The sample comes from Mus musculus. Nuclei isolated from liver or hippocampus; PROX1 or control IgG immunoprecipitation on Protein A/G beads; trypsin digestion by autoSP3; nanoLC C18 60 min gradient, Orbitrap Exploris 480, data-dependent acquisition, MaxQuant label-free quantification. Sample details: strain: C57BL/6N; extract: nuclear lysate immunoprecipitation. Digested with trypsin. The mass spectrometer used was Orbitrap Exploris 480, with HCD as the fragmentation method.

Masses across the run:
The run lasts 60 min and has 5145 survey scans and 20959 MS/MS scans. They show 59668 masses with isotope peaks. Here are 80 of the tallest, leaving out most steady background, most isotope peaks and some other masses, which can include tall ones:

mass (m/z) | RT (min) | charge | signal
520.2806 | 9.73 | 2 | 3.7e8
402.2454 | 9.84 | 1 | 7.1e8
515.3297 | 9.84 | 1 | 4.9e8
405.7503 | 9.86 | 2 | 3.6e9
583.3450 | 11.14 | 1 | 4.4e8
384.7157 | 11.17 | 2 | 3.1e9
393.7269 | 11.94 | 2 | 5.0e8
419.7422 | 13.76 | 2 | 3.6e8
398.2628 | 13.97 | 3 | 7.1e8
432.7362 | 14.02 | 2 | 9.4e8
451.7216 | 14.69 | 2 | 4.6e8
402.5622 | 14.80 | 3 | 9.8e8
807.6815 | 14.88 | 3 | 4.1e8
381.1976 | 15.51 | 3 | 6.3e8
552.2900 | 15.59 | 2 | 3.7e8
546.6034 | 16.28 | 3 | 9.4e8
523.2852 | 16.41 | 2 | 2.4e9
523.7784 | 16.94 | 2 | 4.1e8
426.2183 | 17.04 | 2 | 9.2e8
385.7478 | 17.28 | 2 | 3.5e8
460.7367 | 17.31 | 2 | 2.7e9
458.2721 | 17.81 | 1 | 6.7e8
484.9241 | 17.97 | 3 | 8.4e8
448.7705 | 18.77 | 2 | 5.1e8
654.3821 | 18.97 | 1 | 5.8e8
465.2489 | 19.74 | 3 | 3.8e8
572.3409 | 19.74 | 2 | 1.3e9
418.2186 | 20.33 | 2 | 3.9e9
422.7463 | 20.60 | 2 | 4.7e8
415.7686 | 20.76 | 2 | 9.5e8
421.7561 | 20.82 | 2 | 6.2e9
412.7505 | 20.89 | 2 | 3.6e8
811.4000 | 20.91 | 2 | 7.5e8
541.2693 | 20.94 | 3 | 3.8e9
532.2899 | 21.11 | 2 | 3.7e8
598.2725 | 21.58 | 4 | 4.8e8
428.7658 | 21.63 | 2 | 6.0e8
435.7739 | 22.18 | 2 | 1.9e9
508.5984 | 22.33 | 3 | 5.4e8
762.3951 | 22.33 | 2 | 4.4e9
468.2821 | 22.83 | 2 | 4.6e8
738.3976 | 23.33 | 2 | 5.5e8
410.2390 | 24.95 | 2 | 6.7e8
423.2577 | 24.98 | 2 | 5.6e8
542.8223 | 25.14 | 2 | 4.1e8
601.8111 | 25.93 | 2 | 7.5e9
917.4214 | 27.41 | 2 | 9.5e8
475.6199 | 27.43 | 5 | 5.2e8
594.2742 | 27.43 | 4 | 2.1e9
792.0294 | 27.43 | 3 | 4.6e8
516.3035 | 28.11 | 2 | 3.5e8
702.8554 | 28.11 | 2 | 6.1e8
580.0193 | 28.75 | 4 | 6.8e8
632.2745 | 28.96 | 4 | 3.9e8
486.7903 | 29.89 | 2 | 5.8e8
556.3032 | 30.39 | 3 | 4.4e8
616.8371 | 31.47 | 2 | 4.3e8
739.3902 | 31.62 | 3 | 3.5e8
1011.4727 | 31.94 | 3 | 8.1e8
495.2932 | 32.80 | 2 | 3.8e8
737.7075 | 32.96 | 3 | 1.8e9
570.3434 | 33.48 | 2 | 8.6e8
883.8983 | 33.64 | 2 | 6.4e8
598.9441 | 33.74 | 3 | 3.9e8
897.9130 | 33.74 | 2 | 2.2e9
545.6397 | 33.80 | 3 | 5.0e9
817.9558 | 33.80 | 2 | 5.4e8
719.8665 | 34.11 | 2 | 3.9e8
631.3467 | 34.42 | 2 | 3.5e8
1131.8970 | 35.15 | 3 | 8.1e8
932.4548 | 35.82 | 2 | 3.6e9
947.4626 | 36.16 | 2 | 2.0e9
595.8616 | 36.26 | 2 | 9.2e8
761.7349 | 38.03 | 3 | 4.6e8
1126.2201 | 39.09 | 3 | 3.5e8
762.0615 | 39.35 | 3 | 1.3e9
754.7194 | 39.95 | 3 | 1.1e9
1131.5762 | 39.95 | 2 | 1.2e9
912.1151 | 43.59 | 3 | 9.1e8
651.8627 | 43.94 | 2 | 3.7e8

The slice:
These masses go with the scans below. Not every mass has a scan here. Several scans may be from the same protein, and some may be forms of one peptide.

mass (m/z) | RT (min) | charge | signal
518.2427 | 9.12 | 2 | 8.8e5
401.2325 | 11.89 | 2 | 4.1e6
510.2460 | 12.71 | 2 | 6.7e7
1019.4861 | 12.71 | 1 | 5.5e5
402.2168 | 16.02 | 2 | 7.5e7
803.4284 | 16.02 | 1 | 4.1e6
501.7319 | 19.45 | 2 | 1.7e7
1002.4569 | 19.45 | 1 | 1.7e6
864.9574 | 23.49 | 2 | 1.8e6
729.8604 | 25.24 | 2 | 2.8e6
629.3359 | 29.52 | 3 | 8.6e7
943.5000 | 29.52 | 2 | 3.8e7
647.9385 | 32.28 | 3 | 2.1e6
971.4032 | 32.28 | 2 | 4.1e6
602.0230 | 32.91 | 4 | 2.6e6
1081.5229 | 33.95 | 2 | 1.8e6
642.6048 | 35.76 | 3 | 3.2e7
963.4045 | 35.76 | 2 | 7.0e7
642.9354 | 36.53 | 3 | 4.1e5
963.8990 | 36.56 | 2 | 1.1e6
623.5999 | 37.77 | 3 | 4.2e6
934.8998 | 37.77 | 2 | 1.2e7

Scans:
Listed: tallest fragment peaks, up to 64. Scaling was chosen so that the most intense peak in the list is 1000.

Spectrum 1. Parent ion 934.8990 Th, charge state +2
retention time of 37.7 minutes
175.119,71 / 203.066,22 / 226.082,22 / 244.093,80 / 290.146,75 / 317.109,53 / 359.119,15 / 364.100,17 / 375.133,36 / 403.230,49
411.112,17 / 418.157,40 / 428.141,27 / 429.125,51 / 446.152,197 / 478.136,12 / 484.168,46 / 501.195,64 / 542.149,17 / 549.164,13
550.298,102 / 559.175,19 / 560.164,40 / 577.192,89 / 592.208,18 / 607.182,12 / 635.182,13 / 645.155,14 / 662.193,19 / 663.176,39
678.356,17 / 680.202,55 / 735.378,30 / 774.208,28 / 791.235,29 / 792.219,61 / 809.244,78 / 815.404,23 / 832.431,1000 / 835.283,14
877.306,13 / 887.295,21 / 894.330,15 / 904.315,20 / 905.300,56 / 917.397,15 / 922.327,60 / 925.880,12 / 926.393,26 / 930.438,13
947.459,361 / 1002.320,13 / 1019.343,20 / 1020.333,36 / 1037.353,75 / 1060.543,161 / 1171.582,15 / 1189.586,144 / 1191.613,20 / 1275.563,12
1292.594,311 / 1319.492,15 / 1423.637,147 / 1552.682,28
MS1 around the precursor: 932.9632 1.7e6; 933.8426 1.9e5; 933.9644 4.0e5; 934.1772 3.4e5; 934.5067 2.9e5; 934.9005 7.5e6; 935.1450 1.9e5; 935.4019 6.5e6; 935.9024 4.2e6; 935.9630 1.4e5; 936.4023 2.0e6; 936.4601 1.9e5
Explained peaks:
* 175.119 = y1 +R
* 290.146 = y2 +D
* 403.230 = y3 +I
* 550.298 = y4 +F
* 678.356 = y5 +Q
* 735.378 = y6 +G
* 832.431 = y7 +P
* 947.459 = y8 +D
* 1060.543 = y9 +L
* 1189.586 = y10 +E
* 1292.594 = y11 +C
* 1423.637 = y12 +M
* 1552.682 = y13 +E
* 203.066 = b2 +SD
* 317.109 = b3 +N
* 446.152 = b4 +E
* 577.192 = b5 +M
* 680.202 = b6 +C
* 809.244 = b7 +E
* 922.327 = b8 +L
* 1037.353 = b9 +D
* 1319.492 = b12 +PGQ
* 815.404 = y7-NH3
* 930.438 = y8-NH3
* 1171.582 = y10-H2O
* 1275.563 = y11-NH3
* 428.141 = b4-H2O
* 429.125 = b4-NH3
* 560.164 = b5-NH3
* 662.193 = b6-H2O
* 663.176 = b6-NH3
* 791.235 = b7-H2O
* 792.219 = b7-NH3
* 904.315 = b8-H2O
* 905.300 = b8-NH3
* 1019.343 = b9-H2O
* 1020.333 = b9-NH3
* 418.157 = a4
* 894.330 = a8
* 925.880 = precursor-H2O²⁺
* 226.082 = int(NE-H2O)
* 244.093 = int(NE)
* 359.119 = int(DNE)
* 364.100 = int(EMC)
* 375.133 = int(NEM)
Candidates:
1) SDNEMCELDPGQFIDR	99%

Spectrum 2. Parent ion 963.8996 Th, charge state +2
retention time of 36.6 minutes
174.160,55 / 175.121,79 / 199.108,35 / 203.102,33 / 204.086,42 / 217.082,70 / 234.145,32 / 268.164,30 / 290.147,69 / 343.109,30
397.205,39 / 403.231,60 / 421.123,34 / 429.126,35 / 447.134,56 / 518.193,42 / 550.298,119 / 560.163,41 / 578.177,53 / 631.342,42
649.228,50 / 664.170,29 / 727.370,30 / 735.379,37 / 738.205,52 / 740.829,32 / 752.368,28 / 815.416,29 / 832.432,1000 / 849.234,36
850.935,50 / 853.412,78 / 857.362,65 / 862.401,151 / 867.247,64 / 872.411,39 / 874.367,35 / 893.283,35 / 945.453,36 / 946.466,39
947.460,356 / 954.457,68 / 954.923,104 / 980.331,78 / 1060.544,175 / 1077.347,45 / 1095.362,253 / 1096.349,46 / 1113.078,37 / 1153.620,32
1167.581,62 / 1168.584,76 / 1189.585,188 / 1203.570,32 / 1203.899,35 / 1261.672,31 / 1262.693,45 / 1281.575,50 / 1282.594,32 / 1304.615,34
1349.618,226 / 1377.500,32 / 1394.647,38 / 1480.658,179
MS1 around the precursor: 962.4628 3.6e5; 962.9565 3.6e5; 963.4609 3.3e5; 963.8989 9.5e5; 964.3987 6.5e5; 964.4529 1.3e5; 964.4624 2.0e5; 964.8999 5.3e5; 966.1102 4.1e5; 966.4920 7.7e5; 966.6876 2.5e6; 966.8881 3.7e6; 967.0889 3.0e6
Relative to scan 1, this peptide measures about 58.00 Da heavier. The peaks in common include that scan's y2, y3, y4, y6, y7, y8, y9 and y10. Shifted by that mass: scan 1's b6 to 738.205, b7 to 867.247, b8 to 980.331, b9 to 1095.362, b12 to 1377.500.
Explained peaks:
* 175.121 = y1 +R
* 290.147 = y2 +D
* 403.231 = y3 +I
* 550.298 = y4 +F
* 735.379 = y6 +GQ
* 832.432 = y7 +P
* 947.460 = y8 +D
* 1060.544 = y9 +L
* 1189.585 = y10 +E
* 1349.618 = y11 +C[+57.0215]
* 1480.658 = y12 +M
* 740.829 = y12²⁺
* 447.134 = b4
* 578.177 = b5 +M
* 738.205 = b6 +C[+57.0215]
* 867.247 = b7 +E
* 980.331 = b8 +L
* 1095.362 = b9 +D
* 1377.500 = b12 +PGQ
* 429.126 = b4-H2O
* 560.163 = b5-H2O
* 849.234 = b7-H2O
* 1077.347 = b9-H2O
* 421.123 = int(EMC[+57.0215])
* 518.193 = int(C[+57.0215]ELD)
Candidates:
1) SDN[+0.9840]EMC[+57.0215]ELDPGQFIDR	95%

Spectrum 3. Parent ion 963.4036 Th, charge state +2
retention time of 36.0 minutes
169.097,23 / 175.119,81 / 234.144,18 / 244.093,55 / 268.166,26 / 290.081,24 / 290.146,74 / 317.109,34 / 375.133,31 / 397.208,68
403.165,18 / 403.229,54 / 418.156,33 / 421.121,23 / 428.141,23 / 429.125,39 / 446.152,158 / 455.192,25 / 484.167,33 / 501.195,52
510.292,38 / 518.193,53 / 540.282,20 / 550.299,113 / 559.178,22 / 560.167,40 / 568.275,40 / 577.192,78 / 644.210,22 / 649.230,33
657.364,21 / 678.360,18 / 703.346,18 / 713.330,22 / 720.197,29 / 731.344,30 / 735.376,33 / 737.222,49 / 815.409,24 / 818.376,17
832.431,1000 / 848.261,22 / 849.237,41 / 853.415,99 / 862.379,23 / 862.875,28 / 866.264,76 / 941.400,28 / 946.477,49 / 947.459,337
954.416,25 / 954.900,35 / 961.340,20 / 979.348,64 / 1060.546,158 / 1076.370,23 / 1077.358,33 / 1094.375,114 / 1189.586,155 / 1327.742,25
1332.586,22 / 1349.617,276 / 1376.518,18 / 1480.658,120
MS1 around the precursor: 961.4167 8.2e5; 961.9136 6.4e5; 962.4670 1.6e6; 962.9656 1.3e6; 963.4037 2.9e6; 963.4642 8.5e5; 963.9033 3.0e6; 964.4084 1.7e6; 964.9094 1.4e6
Relative to scan 1, the neutral mass is about 57.01 Da heavier. Shared peaks include that scan's y3, y4, y5, y6, y7, y8, y9 and y10. Shifted by that mass: scan 1's b6 to 737.222, b7 to 866.264, b8 to 979.348, b9 to 1094.375, b12 to 1376.518.
Explained peaks:
* 175.119 = y1 +R
* 290.146 = y2 +D
* 403.229 = y3 +I
* 550.299 = y4 +F
* 678.360 = y5 +Q
* 735.376 = y6 +G
* 832.431 = y7 +P
* 947.459 = y8 +D
* 1060.546 = y9 +L
* 1189.586 = y10 +E
* 1349.617 = y11 +C[+57.0215]
* 1480.658 = y12 +M
* 862.379 = y14²⁺ +NE
* 317.109 = b3 +SDN
* 446.152 = b4 +E
* 577.192 = b5 +M
* 737.222 = b6 +C[+57.0215]
* 866.264 = b7 +E
* 979.348 = b8 +L
* 1094.375 = b9 +D
* 1376.518 = b12 +PGQ
* 815.409 = y7-NH3
* 1332.586 = y11-NH3
* 428.141 = b4-H2O
* 429.125 = b4-NH3
* 559.178 = b5-H2O
* 560.167 = b5-NH3
* 720.197 = b6-NH3
* 848.261 = b7-H2O
* 849.237 = b7-NH3
* 961.340 = b8-H2O
* 1076.370 = b9-H2O
* 1077.358 = b9-NH3
* 418.156 = a4
* 954.900 = precursor-NH3²⁺
* 244.093 = int(NE)
* 290.081 = int(C[+57.0215]E)
* 375.133 = int(NEM)
* 403.165 = int(C[+57.0215]EL)
* 421.121 = int(EMC[+57.0215])
* 518.193 = int(C[+57.0215]ELD)
* 862.875 = y14²⁺+i
Candidates:
1) SDNEMC[+57.0215]ELDPGQFIDR	99%

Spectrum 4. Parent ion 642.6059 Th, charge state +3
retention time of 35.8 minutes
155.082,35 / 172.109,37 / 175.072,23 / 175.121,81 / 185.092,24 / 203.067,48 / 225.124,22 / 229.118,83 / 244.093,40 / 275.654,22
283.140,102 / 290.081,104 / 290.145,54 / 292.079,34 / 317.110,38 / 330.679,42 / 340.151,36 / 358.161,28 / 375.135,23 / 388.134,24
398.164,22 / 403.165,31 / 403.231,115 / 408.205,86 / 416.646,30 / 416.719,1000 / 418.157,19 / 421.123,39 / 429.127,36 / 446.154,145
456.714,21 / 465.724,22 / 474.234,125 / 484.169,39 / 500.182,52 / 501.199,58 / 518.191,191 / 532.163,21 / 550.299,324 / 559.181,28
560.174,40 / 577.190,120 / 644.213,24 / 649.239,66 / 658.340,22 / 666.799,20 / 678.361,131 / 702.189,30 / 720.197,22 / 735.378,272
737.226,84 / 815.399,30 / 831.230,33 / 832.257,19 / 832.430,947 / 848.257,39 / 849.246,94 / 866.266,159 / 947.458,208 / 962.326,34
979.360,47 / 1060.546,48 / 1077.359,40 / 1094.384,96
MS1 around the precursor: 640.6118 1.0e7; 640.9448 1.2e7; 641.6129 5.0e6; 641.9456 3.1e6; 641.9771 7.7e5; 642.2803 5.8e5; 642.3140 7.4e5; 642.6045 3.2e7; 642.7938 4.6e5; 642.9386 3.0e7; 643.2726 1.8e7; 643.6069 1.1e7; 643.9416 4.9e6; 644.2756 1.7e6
Same neutral mass as scan 3, in a different charge state and at about the same time. The peaks in common include that scan's y2, y3, y4, y5, y6, y7, y8 and y9.
Explained peaks:
* 175.121 = y1 +R
* 290.145 = y2 +D
* 403.231 = y3 +I
* 550.299 = y4 +F
* 275.654 = y4²⁺
* 678.361 = y5 +Q
* 735.378 = y6 +G
* 832.430 = y7 +P
* 416.719 = y7²⁺
* 947.458 = y8 +D
* 474.234 = y8²⁺
* 1060.546 = y9 +L
* 203.067 = b2 +SD
* 317.110 = b3 +N
* 446.154 = b4 +E
* 577.190 = b5 +M
* 737.226 = b6 +C[+57.0215]
* 866.266 = b7 +E
* 979.360 = b8 +L
* 1094.384 = b9 +D
* 330.679 = y5-H2O²⁺
* 815.399 = y7-NH3
* 408.205 = y7-NH3²⁺
* 465.724 = y8-NH3²⁺
* 666.799 = y11-NH3²⁺
* 429.127 = b4-NH3
* 559.181 = b5-H2O
* 560.174 = b5-NH3
* 720.197 = b6-NH3
* 848.257 = b7-H2O
* 849.246 = b7-NH3
* 962.326 = b8-NH3
* 1077.359 = b9-NH3
* 175.072 = a2
* 418.157 = a4
* 155.082 = int(PG)
* 229.118 = int(LD)
* 244.093 = int(NE)
* 283.140 = int(PGQ)
* 290.081 = int(C[+57.0215]E)
* 292.079 = int(MC[+57.0215])
* 340.151 = int(ELD-H2O)
* 358.161 = int(ELD)
* 375.135 = int(NEM)
* 403.165 = int(C[+57.0215]EL)
* 421.123 = int(EMC[+57.0215])
* 518.191 = int(C[+57.0215]ELD)
Candidates:
1) SDNEMC[+57.0215]ELDPGQFIDR	99%

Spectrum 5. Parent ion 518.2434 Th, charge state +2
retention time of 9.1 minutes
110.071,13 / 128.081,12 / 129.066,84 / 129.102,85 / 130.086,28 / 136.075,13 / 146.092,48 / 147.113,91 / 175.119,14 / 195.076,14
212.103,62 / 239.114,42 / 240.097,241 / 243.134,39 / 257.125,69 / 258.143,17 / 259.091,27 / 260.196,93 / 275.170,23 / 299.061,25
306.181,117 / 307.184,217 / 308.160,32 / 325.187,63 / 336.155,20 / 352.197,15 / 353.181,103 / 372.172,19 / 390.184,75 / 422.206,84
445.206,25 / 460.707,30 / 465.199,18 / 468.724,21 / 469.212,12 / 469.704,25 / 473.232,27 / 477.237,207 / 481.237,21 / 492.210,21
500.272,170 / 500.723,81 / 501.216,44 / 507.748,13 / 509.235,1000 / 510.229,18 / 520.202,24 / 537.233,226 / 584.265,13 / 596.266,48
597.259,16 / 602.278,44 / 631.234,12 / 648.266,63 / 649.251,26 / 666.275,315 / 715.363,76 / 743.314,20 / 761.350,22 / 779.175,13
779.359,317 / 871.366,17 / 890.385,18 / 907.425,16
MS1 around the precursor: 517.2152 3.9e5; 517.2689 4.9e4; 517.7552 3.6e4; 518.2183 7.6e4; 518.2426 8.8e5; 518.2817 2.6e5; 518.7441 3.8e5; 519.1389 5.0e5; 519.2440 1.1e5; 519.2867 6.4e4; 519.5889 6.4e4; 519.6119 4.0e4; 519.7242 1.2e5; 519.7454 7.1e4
Explained peaks:
* 147.113 = y1 +K
* 275.170 = y2 +Q
* 422.206 = y3 +M[+15.9949]
* 537.233 = y4 +D
* 666.275 = y5 +E
* 779.359 = y6 +L
* 390.184 = y6²⁺
* 907.425 = y7 +Q
* 257.125 = b2 +QQ
* 129.102 = y1-H2O
* 130.086 = y1-NH3
* 258.143 = y2-NH3
* 473.232 = y4-CH4SO
* 520.202 = y4-NH3
* 602.278 = y5-CH4SO
* 648.266 = y5-H2O
* 649.251 = y5-NH3
* 715.363 = y6-CH4SO
* 761.350 = y6-H2O
* 890.385 = y7-NH3
* 445.206 = y7-H2O²⁺
* 239.114 = b2-H2O
* 240.097 = b2-NH3
* 352.197 = b3-H2O
* 353.181 = b3-NH3
* 481.237 = b4-H2O
* 596.266 = b5-H2O
* 871.366 = b7-H2O
* 509.235 = precursor-H2O²⁺
* 243.134 = int(LE)
Candidates:
1) QQLEDM[+15.9949]QK	99%

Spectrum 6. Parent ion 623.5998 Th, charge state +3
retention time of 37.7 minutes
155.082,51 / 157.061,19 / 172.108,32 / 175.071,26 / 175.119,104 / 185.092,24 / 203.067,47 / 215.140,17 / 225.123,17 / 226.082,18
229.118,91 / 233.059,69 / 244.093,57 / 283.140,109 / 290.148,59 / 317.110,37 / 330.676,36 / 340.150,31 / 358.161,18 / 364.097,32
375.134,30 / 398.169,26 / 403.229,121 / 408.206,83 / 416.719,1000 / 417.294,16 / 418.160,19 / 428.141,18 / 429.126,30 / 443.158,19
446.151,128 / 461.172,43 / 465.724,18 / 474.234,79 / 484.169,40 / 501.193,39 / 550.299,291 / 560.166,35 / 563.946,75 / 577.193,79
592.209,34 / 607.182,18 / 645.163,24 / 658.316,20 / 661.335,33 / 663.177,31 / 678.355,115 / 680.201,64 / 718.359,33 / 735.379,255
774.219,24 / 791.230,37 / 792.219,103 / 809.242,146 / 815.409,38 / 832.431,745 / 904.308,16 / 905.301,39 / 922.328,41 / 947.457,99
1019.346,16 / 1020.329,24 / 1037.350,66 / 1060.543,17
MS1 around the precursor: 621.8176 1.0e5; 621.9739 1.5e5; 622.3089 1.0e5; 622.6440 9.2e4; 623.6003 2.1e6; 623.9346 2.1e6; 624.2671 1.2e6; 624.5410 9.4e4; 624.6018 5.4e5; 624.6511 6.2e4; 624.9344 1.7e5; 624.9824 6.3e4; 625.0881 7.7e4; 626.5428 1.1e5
The same neutral mass as scan 1, in a different charge state and at about the same time. Shared peaks include that scan's y2, y3, y4, y5, y6, y7, y8 and y9.
Explained peaks:
* 175.119 = y1 +R
* 290.148 = y2 +D
* 403.229 = y3 +I
* 550.299 = y4 +F
* 678.355 = y5 +Q
* 735.379 = y6 +G
* 832.431 = y7 +P
* 416.719 = y7²⁺
* 947.457 = y8 +D
* 474.234 = y8²⁺
* 1060.543 = y9 +L
* 203.067 = b2 +SD
* 317.110 = b3 +N
* 446.151 = b4 +E
* 577.193 = b5 +M
* 680.201 = b6 +C
* 809.242 = b7 +E
* 922.328 = b8 +L
* 1037.350 = b9 +D
* 661.335 = y5-NH3
* 330.676 = y5-H2O²⁺
* 718.359 = y6-NH3
* 815.409 = y7-NH3
* 408.206 = y7-NH3²⁺
* 465.724 = y8-NH3²⁺
* 428.141 = b4-H2O
* 429.126 = b4-NH3
* 560.166 = b5-NH3
* 663.177 = b6-NH3
* 791.230 = b7-H2O
* 792.219 = b7-NH3
* 905.301 = b8-NH3
* 1019.346 = b9-H2O
* 1020.329 = b9-NH3
* 175.071 = a2
* 418.160 = a4
* 155.082 = int(PG)
* 226.082 = int(NE-H2O)
* 229.118 = int(LD)
* 233.059 = int(CE)
* 244.093 = int(NE)
* 283.140 = int(PGQ)
* 340.150 = int(ELD-H2O)
* 358.161 = int(ELD)
* 364.097 = int(EMC)
* 375.134 = int(NEM)
* 398.169 = int(DPGQ)
* 461.172 = int(CELD)
* 658.316 = int(PGQFID)
Candidates:
1) SDNEMCELDPGQFIDR	99%

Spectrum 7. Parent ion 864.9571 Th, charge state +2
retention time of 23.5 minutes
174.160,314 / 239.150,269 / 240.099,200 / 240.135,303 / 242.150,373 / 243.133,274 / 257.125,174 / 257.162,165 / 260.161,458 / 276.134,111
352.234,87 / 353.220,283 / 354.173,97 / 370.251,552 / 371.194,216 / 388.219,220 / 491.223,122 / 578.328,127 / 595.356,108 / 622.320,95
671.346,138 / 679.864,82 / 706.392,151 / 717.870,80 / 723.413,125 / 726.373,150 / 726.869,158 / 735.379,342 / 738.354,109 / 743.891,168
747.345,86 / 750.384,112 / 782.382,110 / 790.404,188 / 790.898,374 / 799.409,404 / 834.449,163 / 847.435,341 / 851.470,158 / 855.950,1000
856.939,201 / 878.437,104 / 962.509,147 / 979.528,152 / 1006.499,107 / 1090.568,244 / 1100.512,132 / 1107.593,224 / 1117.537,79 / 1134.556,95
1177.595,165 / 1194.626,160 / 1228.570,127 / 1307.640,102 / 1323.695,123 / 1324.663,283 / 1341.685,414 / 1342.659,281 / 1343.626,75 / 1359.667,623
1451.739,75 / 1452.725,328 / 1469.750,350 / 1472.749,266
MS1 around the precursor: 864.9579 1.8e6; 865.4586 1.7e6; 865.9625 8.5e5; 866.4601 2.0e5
Explained peaks:
* 260.161 = y2 +QL
* 388.219 = y3 +Q
* 622.320 = y5 +SF
* 750.384 = y6 +Q
* 878.437 = y7 +Q
* 1006.499 = y8 +Q
* 1134.556 = y9 +Q
* 1359.667 = y11 +PQ
* 1472.749 = y12 +L
* 257.162 = b2 +QK
* 595.356 = b5 +LPQ
* 723.413 = b6 +Q
* 851.470 = b7 +Q
* 979.528 = b8 +Q
* 1107.593 = b9 +Q
* 1194.626 = b10 +S
* 1341.685 = b11 +F
* 671.346 = b11²⁺
* 1469.750 = b12 +Q
* 735.379 = b12²⁺
* 799.409 = b13²⁺ +Q
* 242.150 = y2-H2O
* 243.133 = y2-NH3
* 371.194 = y3-NH3
* 1117.537 = y9-NH3
* 239.150 = b2-H2O
* 240.135 = b2-NH3
* 352.234 = b3-H2O
* 353.220 = b3-NH3
* 578.328 = b5-NH3
* 706.392 = b6-NH3
* 834.449 = b7-NH3
* 962.509 = b8-NH3
* 1090.568 = b9-NH3
* 1177.595 = b10-NH3
* 1324.663 = b11-NH3
* 1451.739 = b12-H2O
* 1452.725 = b12-NH3
* 726.373 = b12-H2O²⁺
* 726.869 = b12-NH3²⁺
* 790.404 = b13-H2O²⁺
* 790.898 = b13-NH3²⁺
* 855.950 = precursor-H2O²⁺
* 257.125 = int(QQ)
* 276.134 = int(FQ)
* 491.223 = int(QQSF)
* 738.354 = int(PQQQQQ)
Candidates:
1) QKLPQQQQQSFQQL	99%

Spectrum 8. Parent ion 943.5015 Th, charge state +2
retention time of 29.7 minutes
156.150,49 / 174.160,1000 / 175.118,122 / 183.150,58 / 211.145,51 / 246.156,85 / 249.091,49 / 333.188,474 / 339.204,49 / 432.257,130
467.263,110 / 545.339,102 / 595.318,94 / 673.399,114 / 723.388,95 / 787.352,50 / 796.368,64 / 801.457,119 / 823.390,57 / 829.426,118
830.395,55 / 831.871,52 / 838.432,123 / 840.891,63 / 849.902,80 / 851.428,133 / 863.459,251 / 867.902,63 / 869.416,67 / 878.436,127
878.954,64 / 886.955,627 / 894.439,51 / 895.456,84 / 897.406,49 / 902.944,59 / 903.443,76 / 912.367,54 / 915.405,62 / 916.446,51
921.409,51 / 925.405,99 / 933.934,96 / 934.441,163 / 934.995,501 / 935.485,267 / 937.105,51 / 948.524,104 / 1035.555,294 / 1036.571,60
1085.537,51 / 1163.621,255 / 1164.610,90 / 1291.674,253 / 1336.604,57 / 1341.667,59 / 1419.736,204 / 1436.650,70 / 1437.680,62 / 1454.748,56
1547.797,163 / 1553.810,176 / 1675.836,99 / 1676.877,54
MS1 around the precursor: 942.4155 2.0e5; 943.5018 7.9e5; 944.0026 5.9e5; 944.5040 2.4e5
Explained peaks:
* 175.118 = y1 +R
* 246.156 = y2 +A
* 333.188 = y3 +S
* 432.257 = y4 +V
* 545.339 = y5 +L
* 673.399 = y6 +Q
* 801.457 = y7 +Q
* 948.524 = y8 +F
* 1035.555 = y9 +S
* 1163.621 = y10 +Q
* 1291.674 = y11 +Q
* 1419.736 = y12 +Q
* 1547.797 = y13 +Q
* 1675.836 = y14 +Q
* 838.432 = y14²⁺
* 886.955 = y15²⁺ +P
* 211.145 = b2 +LP
* 339.204 = b3 +Q
* 467.263 = b4 +Q
* 595.318 = b5 +Q
* 723.388 = b6 +Q
* 851.428 = b7 +Q
* 1085.537 = b9 +SF
* 1341.667 = b11 +QQ
* 1454.748 = b12 +L
* 1553.810 = b13 +V
* 829.426 = y14-H2O²⁺
* 878.436 = y15-NH3²⁺
* 183.150 = a2
* 934.995 = precursor-NH3²⁺
Candidates:
1) LPQQQQQSFQQLVSAR	99%

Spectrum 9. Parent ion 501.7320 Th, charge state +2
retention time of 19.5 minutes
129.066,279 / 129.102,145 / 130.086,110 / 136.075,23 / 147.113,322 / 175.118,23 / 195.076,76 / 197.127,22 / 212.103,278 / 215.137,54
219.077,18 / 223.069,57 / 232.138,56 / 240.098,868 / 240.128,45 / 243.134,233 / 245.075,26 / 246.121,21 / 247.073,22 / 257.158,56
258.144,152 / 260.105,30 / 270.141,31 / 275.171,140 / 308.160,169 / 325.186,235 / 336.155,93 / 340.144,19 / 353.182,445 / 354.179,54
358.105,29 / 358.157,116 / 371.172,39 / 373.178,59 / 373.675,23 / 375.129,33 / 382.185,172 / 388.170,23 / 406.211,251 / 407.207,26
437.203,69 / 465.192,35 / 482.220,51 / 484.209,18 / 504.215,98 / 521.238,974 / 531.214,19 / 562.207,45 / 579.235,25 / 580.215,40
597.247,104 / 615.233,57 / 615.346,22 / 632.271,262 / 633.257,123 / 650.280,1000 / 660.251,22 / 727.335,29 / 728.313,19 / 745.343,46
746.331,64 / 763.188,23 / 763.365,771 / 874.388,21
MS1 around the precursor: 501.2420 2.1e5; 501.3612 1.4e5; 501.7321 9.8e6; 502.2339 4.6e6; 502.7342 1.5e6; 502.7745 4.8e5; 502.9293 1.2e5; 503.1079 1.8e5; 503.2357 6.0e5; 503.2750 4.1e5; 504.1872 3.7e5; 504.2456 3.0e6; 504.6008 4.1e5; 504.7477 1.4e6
Explained peaks:
* 147.113 = y1 +K
* 275.171 = y2 +Q
* 406.211 = y3 +M
* 521.238 = y4 +D
* 650.280 = y5 +E
* 763.365 = y6 +L
* 382.185 = y6²⁺
* 240.098 = b2 +[-17.0265]-QQ
* 353.182 = b3 +L
* 482.220 = b4 +E
* 597.247 = b5 +D
* 129.102 = y1-H2O
* 130.086 = y1-NH3
* 257.158 = y2-H2O
* 258.144 = y2-NH3
* 504.215 = y4-NH3
* 632.271 = y5-H2O
* 633.257 = y5-NH3
* 746.331 = y6-NH3
* 373.178 = y6-H2O²⁺
* 373.675 = y6-NH3²⁺
* 874.388 = y7-NH3
* 223.069 = b2-NH3
* 336.155 = b3-NH3
* 465.192 = b4-NH3
* 579.235 = b5-H2O
* 212.103 = a2
* 325.186 = a3
* 215.137 = int(LE-CO)
* 243.134 = int(LE)
* 245.075 = int(ED)
* 247.073 = int(DM)
* 260.105 = int(MQ)
Candidates:
1) [-17.0265]-QQLEDMQK	99%

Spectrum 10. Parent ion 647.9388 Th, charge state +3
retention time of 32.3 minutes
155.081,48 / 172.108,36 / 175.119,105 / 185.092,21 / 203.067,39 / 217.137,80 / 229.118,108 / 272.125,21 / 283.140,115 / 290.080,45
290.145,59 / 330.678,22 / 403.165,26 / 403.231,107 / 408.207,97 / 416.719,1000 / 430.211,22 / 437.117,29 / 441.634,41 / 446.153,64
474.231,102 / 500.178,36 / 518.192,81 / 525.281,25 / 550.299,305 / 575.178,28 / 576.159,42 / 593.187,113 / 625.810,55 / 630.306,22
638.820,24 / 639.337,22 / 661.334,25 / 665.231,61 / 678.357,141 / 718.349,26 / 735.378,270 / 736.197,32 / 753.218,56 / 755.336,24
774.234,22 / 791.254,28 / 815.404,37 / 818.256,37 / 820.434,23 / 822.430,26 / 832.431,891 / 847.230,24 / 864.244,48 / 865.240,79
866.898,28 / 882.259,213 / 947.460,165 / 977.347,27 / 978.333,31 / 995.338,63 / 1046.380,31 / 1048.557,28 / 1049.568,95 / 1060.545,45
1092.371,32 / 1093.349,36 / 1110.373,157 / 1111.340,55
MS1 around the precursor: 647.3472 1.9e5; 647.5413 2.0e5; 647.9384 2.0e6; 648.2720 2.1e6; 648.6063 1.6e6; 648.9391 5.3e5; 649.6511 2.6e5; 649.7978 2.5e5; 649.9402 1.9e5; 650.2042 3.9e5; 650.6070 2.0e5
Against scan 4, this peptide measures about 16.00 Da heavier. Recurring here: that scan's y4, y5, y6, y7, y7²⁺, y8, y8²⁺ and y9. Shifted by that mass: scan 4's b5 to 593.187, b6 to 753.218, b7 to 882.259, b8 to 995.338, b9 to 1110.373.
Explained peaks:
* 175.119 = y1 +R
* 290.145 = y2 +D
* 403.231 = y3 +I
* 550.299 = y4 +F
* 678.357 = y5 +Q
* 735.378 = y6 +G
* 832.431 = y7 +P
* 416.719 = y7²⁺
* 947.460 = y8 +D
* 474.231 = y8²⁺
* 1060.545 = y9 +L
* 203.067 = b2 +SD
* 446.153 = b4 +NE
* 593.187 = b5 +M[+15.9949]
* 753.218 = b6 +C[+57.0215]
* 882.259 = b7 +E
* 995.338 = b8 +L
* 1110.373 = b9 +D
* 661.334 = y5-NH3
* 330.678 = y5-H2O²⁺
* 718.349 = y6-NH3
* 815.404 = y7-NH3
* 408.207 = y7-NH3²⁺
* 575.178 = b5-H2O
* 576.159 = b5-NH3
* 736.197 = b6-NH3
* 864.244 = b7-H2O
* 865.240 = b7-NH3
* 1046.380 = b9-CH4SO
* 1092.371 = b9-H2O
* 1093.349 = b9-NH3
* 155.081 = int(PG)
* 229.118 = int(LD)
* 283.140 = int(PGQ)
* 290.080 = int(C[+57.0215]E)
* 403.165 = int(C[+57.0215]EL)
* 430.211 = int(PGQF)
* 437.117 = int(EM[+15.9949]C[+57.0215])
* 518.192 = int(C[+57.0215]ELD)
Candidates:
1) SDNEM[+15.9949]C[+57.0215]ELDPGQFIDR	99%

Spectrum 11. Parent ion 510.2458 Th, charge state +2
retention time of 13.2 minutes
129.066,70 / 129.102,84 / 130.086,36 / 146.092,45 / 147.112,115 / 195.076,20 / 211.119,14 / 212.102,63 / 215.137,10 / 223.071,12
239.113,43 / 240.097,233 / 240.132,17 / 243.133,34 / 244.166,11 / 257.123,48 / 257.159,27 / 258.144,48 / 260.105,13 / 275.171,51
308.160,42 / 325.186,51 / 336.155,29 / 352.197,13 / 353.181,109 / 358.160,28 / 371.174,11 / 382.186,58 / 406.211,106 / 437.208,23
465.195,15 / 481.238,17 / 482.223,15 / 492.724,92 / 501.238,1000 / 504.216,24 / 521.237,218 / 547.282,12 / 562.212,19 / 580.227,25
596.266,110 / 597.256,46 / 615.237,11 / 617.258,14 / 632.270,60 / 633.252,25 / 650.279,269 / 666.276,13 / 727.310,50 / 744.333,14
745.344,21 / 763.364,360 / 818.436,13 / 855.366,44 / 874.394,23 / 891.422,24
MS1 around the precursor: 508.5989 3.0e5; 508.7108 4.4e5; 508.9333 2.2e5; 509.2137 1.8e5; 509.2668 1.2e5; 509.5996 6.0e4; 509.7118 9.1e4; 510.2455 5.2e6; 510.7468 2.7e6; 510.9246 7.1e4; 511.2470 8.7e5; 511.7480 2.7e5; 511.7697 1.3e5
Compared with scan 5, the neutral mass is about 16.00 Da lighter. Recurring here: that scan's b2, y1 and y2. Moved by the same mass, divided by the ion's charge: that scan's y3 to 406.211, y4 to 521.237, y5 to 650.279, y6 to 763.364, y6²⁺ to 382.186.
Explained peaks:
* 147.112 = y1 +K
* 275.171 = y2 +Q
* 406.211 = y3 +M
* 521.237 = y4 +D
* 650.279 = y5 +E
* 763.364 = y6 +L
* 382.186 = y6²⁺
* 891.422 = y7 +Q
* 257.123 = b2 +QQ
* 129.102 = y1-H2O
* 130.086 = y1-NH3
* 257.159 = y2-H2O
* 258.144 = y2-NH3
* 504.216 = y4-NH3
* 632.270 = y5-H2O
* 633.252 = y5-NH3
* 874.394 = y7-NH3
* 437.208 = y7-H2O²⁺
* 239.113 = b2-H2O
* 240.097 = b2-NH3
* 352.197 = b3-H2O
* 353.181 = b3-NH3
* 481.238 = b4-H2O
* 482.223 = b4-NH3
* 596.266 = b5-H2O
* 597.256 = b5-NH3
* 727.310 = b6-H2O
* 855.366 = b7-H2O
* 501.238 = precursor-H2O²⁺
* 215.137 = int(LE-CO)
* 243.133 = int(LE)
* 260.105 = int(MQ)
* 358.160 = int(LED)
Candidates:
1) QQLEDMQK	99%

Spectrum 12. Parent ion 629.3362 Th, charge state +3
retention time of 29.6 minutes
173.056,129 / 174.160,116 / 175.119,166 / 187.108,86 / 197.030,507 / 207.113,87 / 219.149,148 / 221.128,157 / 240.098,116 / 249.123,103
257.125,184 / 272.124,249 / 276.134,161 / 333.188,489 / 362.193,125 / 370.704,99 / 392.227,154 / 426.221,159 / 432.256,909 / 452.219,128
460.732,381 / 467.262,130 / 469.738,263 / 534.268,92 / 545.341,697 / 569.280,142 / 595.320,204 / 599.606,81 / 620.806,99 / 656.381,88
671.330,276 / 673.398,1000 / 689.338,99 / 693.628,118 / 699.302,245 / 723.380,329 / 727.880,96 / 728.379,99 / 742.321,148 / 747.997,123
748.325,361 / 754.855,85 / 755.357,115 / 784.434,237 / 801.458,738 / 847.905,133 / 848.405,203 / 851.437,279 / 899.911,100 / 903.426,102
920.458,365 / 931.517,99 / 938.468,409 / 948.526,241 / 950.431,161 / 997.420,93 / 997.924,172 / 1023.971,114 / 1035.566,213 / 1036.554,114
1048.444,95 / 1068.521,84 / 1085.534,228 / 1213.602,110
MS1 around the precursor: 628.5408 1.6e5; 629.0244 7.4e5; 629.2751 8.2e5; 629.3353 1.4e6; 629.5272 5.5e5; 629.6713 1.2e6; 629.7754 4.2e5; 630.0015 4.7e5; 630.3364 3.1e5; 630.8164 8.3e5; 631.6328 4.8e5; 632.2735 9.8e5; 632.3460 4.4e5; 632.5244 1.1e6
The same neutral mass as scan 8, at another charge and at about the same time. Shared peaks include that scan's y1, y3, y4, y5, y6, y7, y8 and y9.
Explained peaks:
* 175.119 = y1 +R
* 333.188 = y3 +SA
* 432.256 = y4 +V
* 545.341 = y5 +L
* 673.398 = y6 +Q
* 801.458 = y7 +Q
* 948.526 = y8 +F
* 1035.566 = y9 +S
* 467.262 = b4
* 595.320 = b5 +Q
* 723.380 = b6 +Q
* 851.437 = b7 +Q
* 938.468 = b8 +S
* 1085.534 = b9 +F
* 1213.602 = b10 +Q
* 784.434 = y7-NH3
* 392.227 = y7-H2O²⁺
* 920.458 = b8-H2O
* 1068.521 = b9-NH3
* 187.108 = int(VS)
* 257.125 = int(QQ)
* 276.134 = int(FQ)
Candidates:
1) LPQQQQQSFQQLVSAR	98%

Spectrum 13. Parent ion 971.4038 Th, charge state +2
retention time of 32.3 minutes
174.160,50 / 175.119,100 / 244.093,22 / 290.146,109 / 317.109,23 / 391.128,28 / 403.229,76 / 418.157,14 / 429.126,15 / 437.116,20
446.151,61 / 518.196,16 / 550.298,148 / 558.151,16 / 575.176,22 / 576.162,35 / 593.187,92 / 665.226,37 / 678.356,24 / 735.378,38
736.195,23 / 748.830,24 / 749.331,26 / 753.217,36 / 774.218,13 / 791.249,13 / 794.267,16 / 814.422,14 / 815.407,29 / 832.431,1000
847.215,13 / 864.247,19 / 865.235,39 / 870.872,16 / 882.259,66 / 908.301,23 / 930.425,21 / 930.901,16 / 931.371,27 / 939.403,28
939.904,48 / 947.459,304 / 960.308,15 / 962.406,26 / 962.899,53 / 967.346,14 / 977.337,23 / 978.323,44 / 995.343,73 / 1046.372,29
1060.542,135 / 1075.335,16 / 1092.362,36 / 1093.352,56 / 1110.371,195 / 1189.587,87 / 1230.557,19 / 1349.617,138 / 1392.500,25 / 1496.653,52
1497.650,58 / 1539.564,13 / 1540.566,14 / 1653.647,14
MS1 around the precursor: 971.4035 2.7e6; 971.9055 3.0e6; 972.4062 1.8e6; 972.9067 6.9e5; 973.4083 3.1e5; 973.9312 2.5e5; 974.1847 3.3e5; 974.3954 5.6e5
The same neutral mass as scan 10, at another charge and at about the same time. The peaks in common include scan 10's y2, y3, y4, y5, y6, y7, y8 and y9.
Explained peaks:
* 175.119 = y1 +R
* 290.146 = y2 +D
* 403.229 = y3 +I
* 550.298 = y4 +F
* 678.356 = y5 +Q
* 735.378 = y6 +G
* 832.431 = y7 +P
* 947.459 = y8 +D
* 1060.542 = y9 +L
* 1189.587 = y10 +E
* 1349.617 = y11 +C[+57.0215]
* 1496.653 = y12 +M[+15.9949]
* 748.830 = y12²⁺
* 317.109 = b3 +SDN
* 446.151 = b4 +E
* 593.187 = b5 +M[+15.9949]
* 753.217 = b6 +C[+57.0215]
* 882.259 = b7 +E
* 995.343 = b8 +L
* 1110.371 = b9 +D
* 1392.500 = b12 +PGQ
* 1539.564 = b13 +F
* 814.422 = y7-H2O
* 815.407 = y7-NH3
* 930.425 = y8-NH3
* 429.126 = b4-NH3
* 575.176 = b5-H2O
* 576.162 = b5-NH3
* 736.195 = b6-NH3
* 864.247 = b7-H2O
* 865.235 = b7-NH3
* 977.337 = b8-H2O
* 978.323 = b8-NH3
* 1046.372 = b9-CH4SO
* 1092.362 = b9-H2O
* 1093.352 = b9-NH3
* 418.157 = a4
* 967.346 = a8
* 939.403 = precursor-CH4SO²⁺
* 244.093 = int(NE)
* 391.128 = int(NEM[+15.9949])
* 437.116 = int(EM[+15.9949]C[+57.0215])
* 749.331 = y12²⁺+i
* 939.904 = precursor-CH4SO²⁺+i
* 1497.650 = y12+i
* 1540.566 = b13+i
Candidates:
1) SDNEM[+15.9949]C[+57.0215]ELDPGQFIDR	99%

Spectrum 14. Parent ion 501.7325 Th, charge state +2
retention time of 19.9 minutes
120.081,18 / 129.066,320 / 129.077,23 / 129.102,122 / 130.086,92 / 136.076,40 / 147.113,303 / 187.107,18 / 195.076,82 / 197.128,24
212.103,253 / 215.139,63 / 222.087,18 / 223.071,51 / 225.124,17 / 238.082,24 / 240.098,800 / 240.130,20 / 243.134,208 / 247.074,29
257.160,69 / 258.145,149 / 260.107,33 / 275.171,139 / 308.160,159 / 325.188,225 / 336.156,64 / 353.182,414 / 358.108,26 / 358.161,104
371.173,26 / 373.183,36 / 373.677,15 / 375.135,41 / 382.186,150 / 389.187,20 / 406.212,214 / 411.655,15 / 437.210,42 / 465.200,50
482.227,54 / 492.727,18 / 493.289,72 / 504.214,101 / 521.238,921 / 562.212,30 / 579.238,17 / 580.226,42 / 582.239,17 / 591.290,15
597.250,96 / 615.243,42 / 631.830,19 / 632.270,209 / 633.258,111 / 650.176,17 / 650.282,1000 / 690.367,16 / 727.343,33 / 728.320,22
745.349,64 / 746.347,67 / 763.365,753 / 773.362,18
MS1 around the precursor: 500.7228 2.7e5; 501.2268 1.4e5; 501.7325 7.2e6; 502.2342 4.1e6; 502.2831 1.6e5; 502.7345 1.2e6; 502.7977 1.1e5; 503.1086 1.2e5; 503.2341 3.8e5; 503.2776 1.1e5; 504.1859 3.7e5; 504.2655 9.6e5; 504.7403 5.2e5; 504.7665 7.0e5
Same precursor as scan 9 and at about the same time. Shared peaks include scan 9's b5, y1, y2, y3, y4, y5, y6 and y6²⁺.
Explained peaks:
* 147.113 = y1 +K
* 275.171 = y2 +Q
* 406.212 = y3 +M
* 521.238 = y4 +D
* 650.282 = y5 +E
* 763.365 = y6 +L
* 382.186 = y6²⁺
* 240.098 = b2 +[-17.0265]-QQ
* 353.182 = b3 +L
* 482.227 = b4 +E
* 597.250 = b5 +D
* 129.102 = y1-H2O
* 130.086 = y1-NH3
* 257.160 = y2-H2O
* 258.145 = y2-NH3
* 389.187 = y3-NH3
* 504.214 = y4-NH3
* 632.270 = y5-H2O
* 633.258 = y5-NH3
* 745.349 = y6-H2O
* 373.183 = y6-H2O²⁺
* 373.677 = y6-NH3²⁺
* 437.210 = y7-H2O²⁺
* 222.087 = b2-H2O
* 223.071 = b2-NH3
* 336.156 = b3-NH3
* 465.200 = b4-NH3
* 579.238 = b5-H2O
* 580.226 = b5-NH3
* 212.103 = a2
* 325.188 = a3
* 492.727 = precursor-H2O²⁺
* 215.139 = int(LE-CO)
* 225.124 = int(LE-H2O)
* 243.134 = int(LE)
* 247.074 = int(DM)
* 260.107 = int(MQ)
* 358.161 = int(LED)
* 375.135 = int(DMQ)
Candidates:
1) [-17.0265]-QQLEDMQK	99%

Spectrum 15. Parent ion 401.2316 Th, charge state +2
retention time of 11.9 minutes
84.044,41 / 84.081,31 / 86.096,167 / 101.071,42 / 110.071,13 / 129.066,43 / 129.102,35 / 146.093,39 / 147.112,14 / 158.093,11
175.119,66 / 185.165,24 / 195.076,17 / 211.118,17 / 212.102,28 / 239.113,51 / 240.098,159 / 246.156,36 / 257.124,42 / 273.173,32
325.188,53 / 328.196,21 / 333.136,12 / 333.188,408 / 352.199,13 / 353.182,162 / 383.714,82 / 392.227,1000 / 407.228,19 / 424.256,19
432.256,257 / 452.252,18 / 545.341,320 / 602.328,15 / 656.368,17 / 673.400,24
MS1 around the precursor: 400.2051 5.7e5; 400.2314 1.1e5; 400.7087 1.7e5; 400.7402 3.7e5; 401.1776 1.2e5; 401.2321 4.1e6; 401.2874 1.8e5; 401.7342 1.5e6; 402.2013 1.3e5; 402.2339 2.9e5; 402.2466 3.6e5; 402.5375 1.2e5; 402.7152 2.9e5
Relative to scan 12, the neutral mass is about 1084.54 Da lighter. The peaks in common include scan 12's y1, y3, y4, y5 and y6.
Explained peaks:
* 175.119 = y1 +R
* 246.156 = y2 +A
* 333.188 = y3 +S
* 432.256 = y4 +V
* 545.341 = y5 +L
* 273.173 = y5²⁺
* 673.400 = y6 +Q
* 257.124 = b2 +QQ
* 158.093 = y1-NH3
* 656.368 = y6-NH3
* 328.196 = y6-H2O²⁺
* 239.113 = b2-H2O
* 240.098 = b2-NH3
* 352.199 = b3-H2O
* 353.182 = b3-NH3
* 452.252 = b4-NH3
* 101.071 = a1
* 392.227 = precursor-H2O²⁺
* 84.044 = imm Q-NH3
* 86.096 = imm L/I
Candidates:
1) QQLVSAR	99%

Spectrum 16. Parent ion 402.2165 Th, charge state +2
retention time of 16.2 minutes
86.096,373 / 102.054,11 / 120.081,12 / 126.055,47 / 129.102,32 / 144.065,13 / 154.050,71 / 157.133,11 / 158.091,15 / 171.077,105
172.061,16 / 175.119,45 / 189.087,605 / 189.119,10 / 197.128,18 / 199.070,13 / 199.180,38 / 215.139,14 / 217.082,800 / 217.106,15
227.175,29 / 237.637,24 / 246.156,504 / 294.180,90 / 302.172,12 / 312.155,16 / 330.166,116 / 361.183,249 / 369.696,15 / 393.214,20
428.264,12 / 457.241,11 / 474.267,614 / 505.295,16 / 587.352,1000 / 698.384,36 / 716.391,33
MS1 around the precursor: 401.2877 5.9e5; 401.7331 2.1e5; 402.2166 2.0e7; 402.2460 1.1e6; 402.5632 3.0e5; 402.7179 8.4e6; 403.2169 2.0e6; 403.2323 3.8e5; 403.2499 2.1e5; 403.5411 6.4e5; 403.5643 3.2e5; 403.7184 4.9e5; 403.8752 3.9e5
Explained peaks:
* 175.119 = y1 +R
* 246.156 = y2 +A
* 361.183 = y3 +D
* 474.267 = y4 +L
* 237.637 = y4²⁺
* 587.352 = y5 +I
* 294.180 = y5²⁺
* 716.391 = y6 +E
* 217.082 = b2 +SE
* 330.166 = b3 +I
* 158.091 = y1-NH3
* 457.241 = y4-NH3
* 698.384 = y6-H2O
* 199.070 = b2-H2O
* 312.155 = b3-H2O
* 189.087 = a2
* 302.172 = a3
* 393.214 = precursor-H2O²⁺
* 199.180 = int(IL-CO)
* 227.175 = int(IL)
* 86.096 = imm L/I
* 102.054 = imm E
Candidates:
1) SEILDAR	99%

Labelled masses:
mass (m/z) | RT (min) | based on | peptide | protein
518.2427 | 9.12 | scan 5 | QQLEDM[+15.9949]QK | Prox1
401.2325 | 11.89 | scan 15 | QQLVSAR | Prox1
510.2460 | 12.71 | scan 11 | QQLEDMQK | Prox1
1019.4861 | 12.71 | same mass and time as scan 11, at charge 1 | QQLEDMQK | Prox1
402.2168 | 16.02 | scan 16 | SEILDAR | Prox1
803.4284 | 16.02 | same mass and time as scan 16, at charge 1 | SEILDAR | Prox1
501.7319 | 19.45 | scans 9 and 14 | [-17.0265]-QQLEDMQK | Prox1
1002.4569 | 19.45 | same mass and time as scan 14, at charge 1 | [-17.0265]-QQLEDMQK | Prox1
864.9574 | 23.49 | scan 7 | QKLPQQQQQSFQQL | Prox1
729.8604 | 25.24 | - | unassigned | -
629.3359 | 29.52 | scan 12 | LPQQQQQSFQQLVSAR | Prox1
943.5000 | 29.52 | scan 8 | LPQQQQQSFQQLVSAR | Prox1
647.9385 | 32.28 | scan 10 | SDNEM[+15.9949]C[+57.0215]ELDPGQFIDR | Prox1
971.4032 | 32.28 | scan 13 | SDNEM[+15.9949]C[+57.0215]ELDPGQFIDR | Prox1
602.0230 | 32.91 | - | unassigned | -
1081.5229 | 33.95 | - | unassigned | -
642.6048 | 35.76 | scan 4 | SDNEMC[+57.0215]ELDPGQFIDR | Prox1
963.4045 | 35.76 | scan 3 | SDNEMC[+57.0215]ELDPGQFIDR | Prox1
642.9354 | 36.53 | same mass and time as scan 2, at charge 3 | SDN[+0.9840]EMC[+57.0215]ELDPGQFIDR | Prox1
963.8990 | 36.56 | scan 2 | SDN[+0.9840]EMC[+57.0215]ELDPGQFIDR | Prox1
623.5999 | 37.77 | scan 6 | SDNEMCELDPGQFIDR | Prox1
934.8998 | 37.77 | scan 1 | SDNEMCELDPGQFIDR | Prox1

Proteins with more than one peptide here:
- Scans 1, 2, 3, 4, 5, 6, 7, 8, 9, 10, 11, 12, 13, 14, 15 and 16: 6 peptides of Prospero homeobox protein 1 (Prox1, P48437). These scans cover residues 211-228, 241-248, 281-287 and 295-310 of its 737 residues.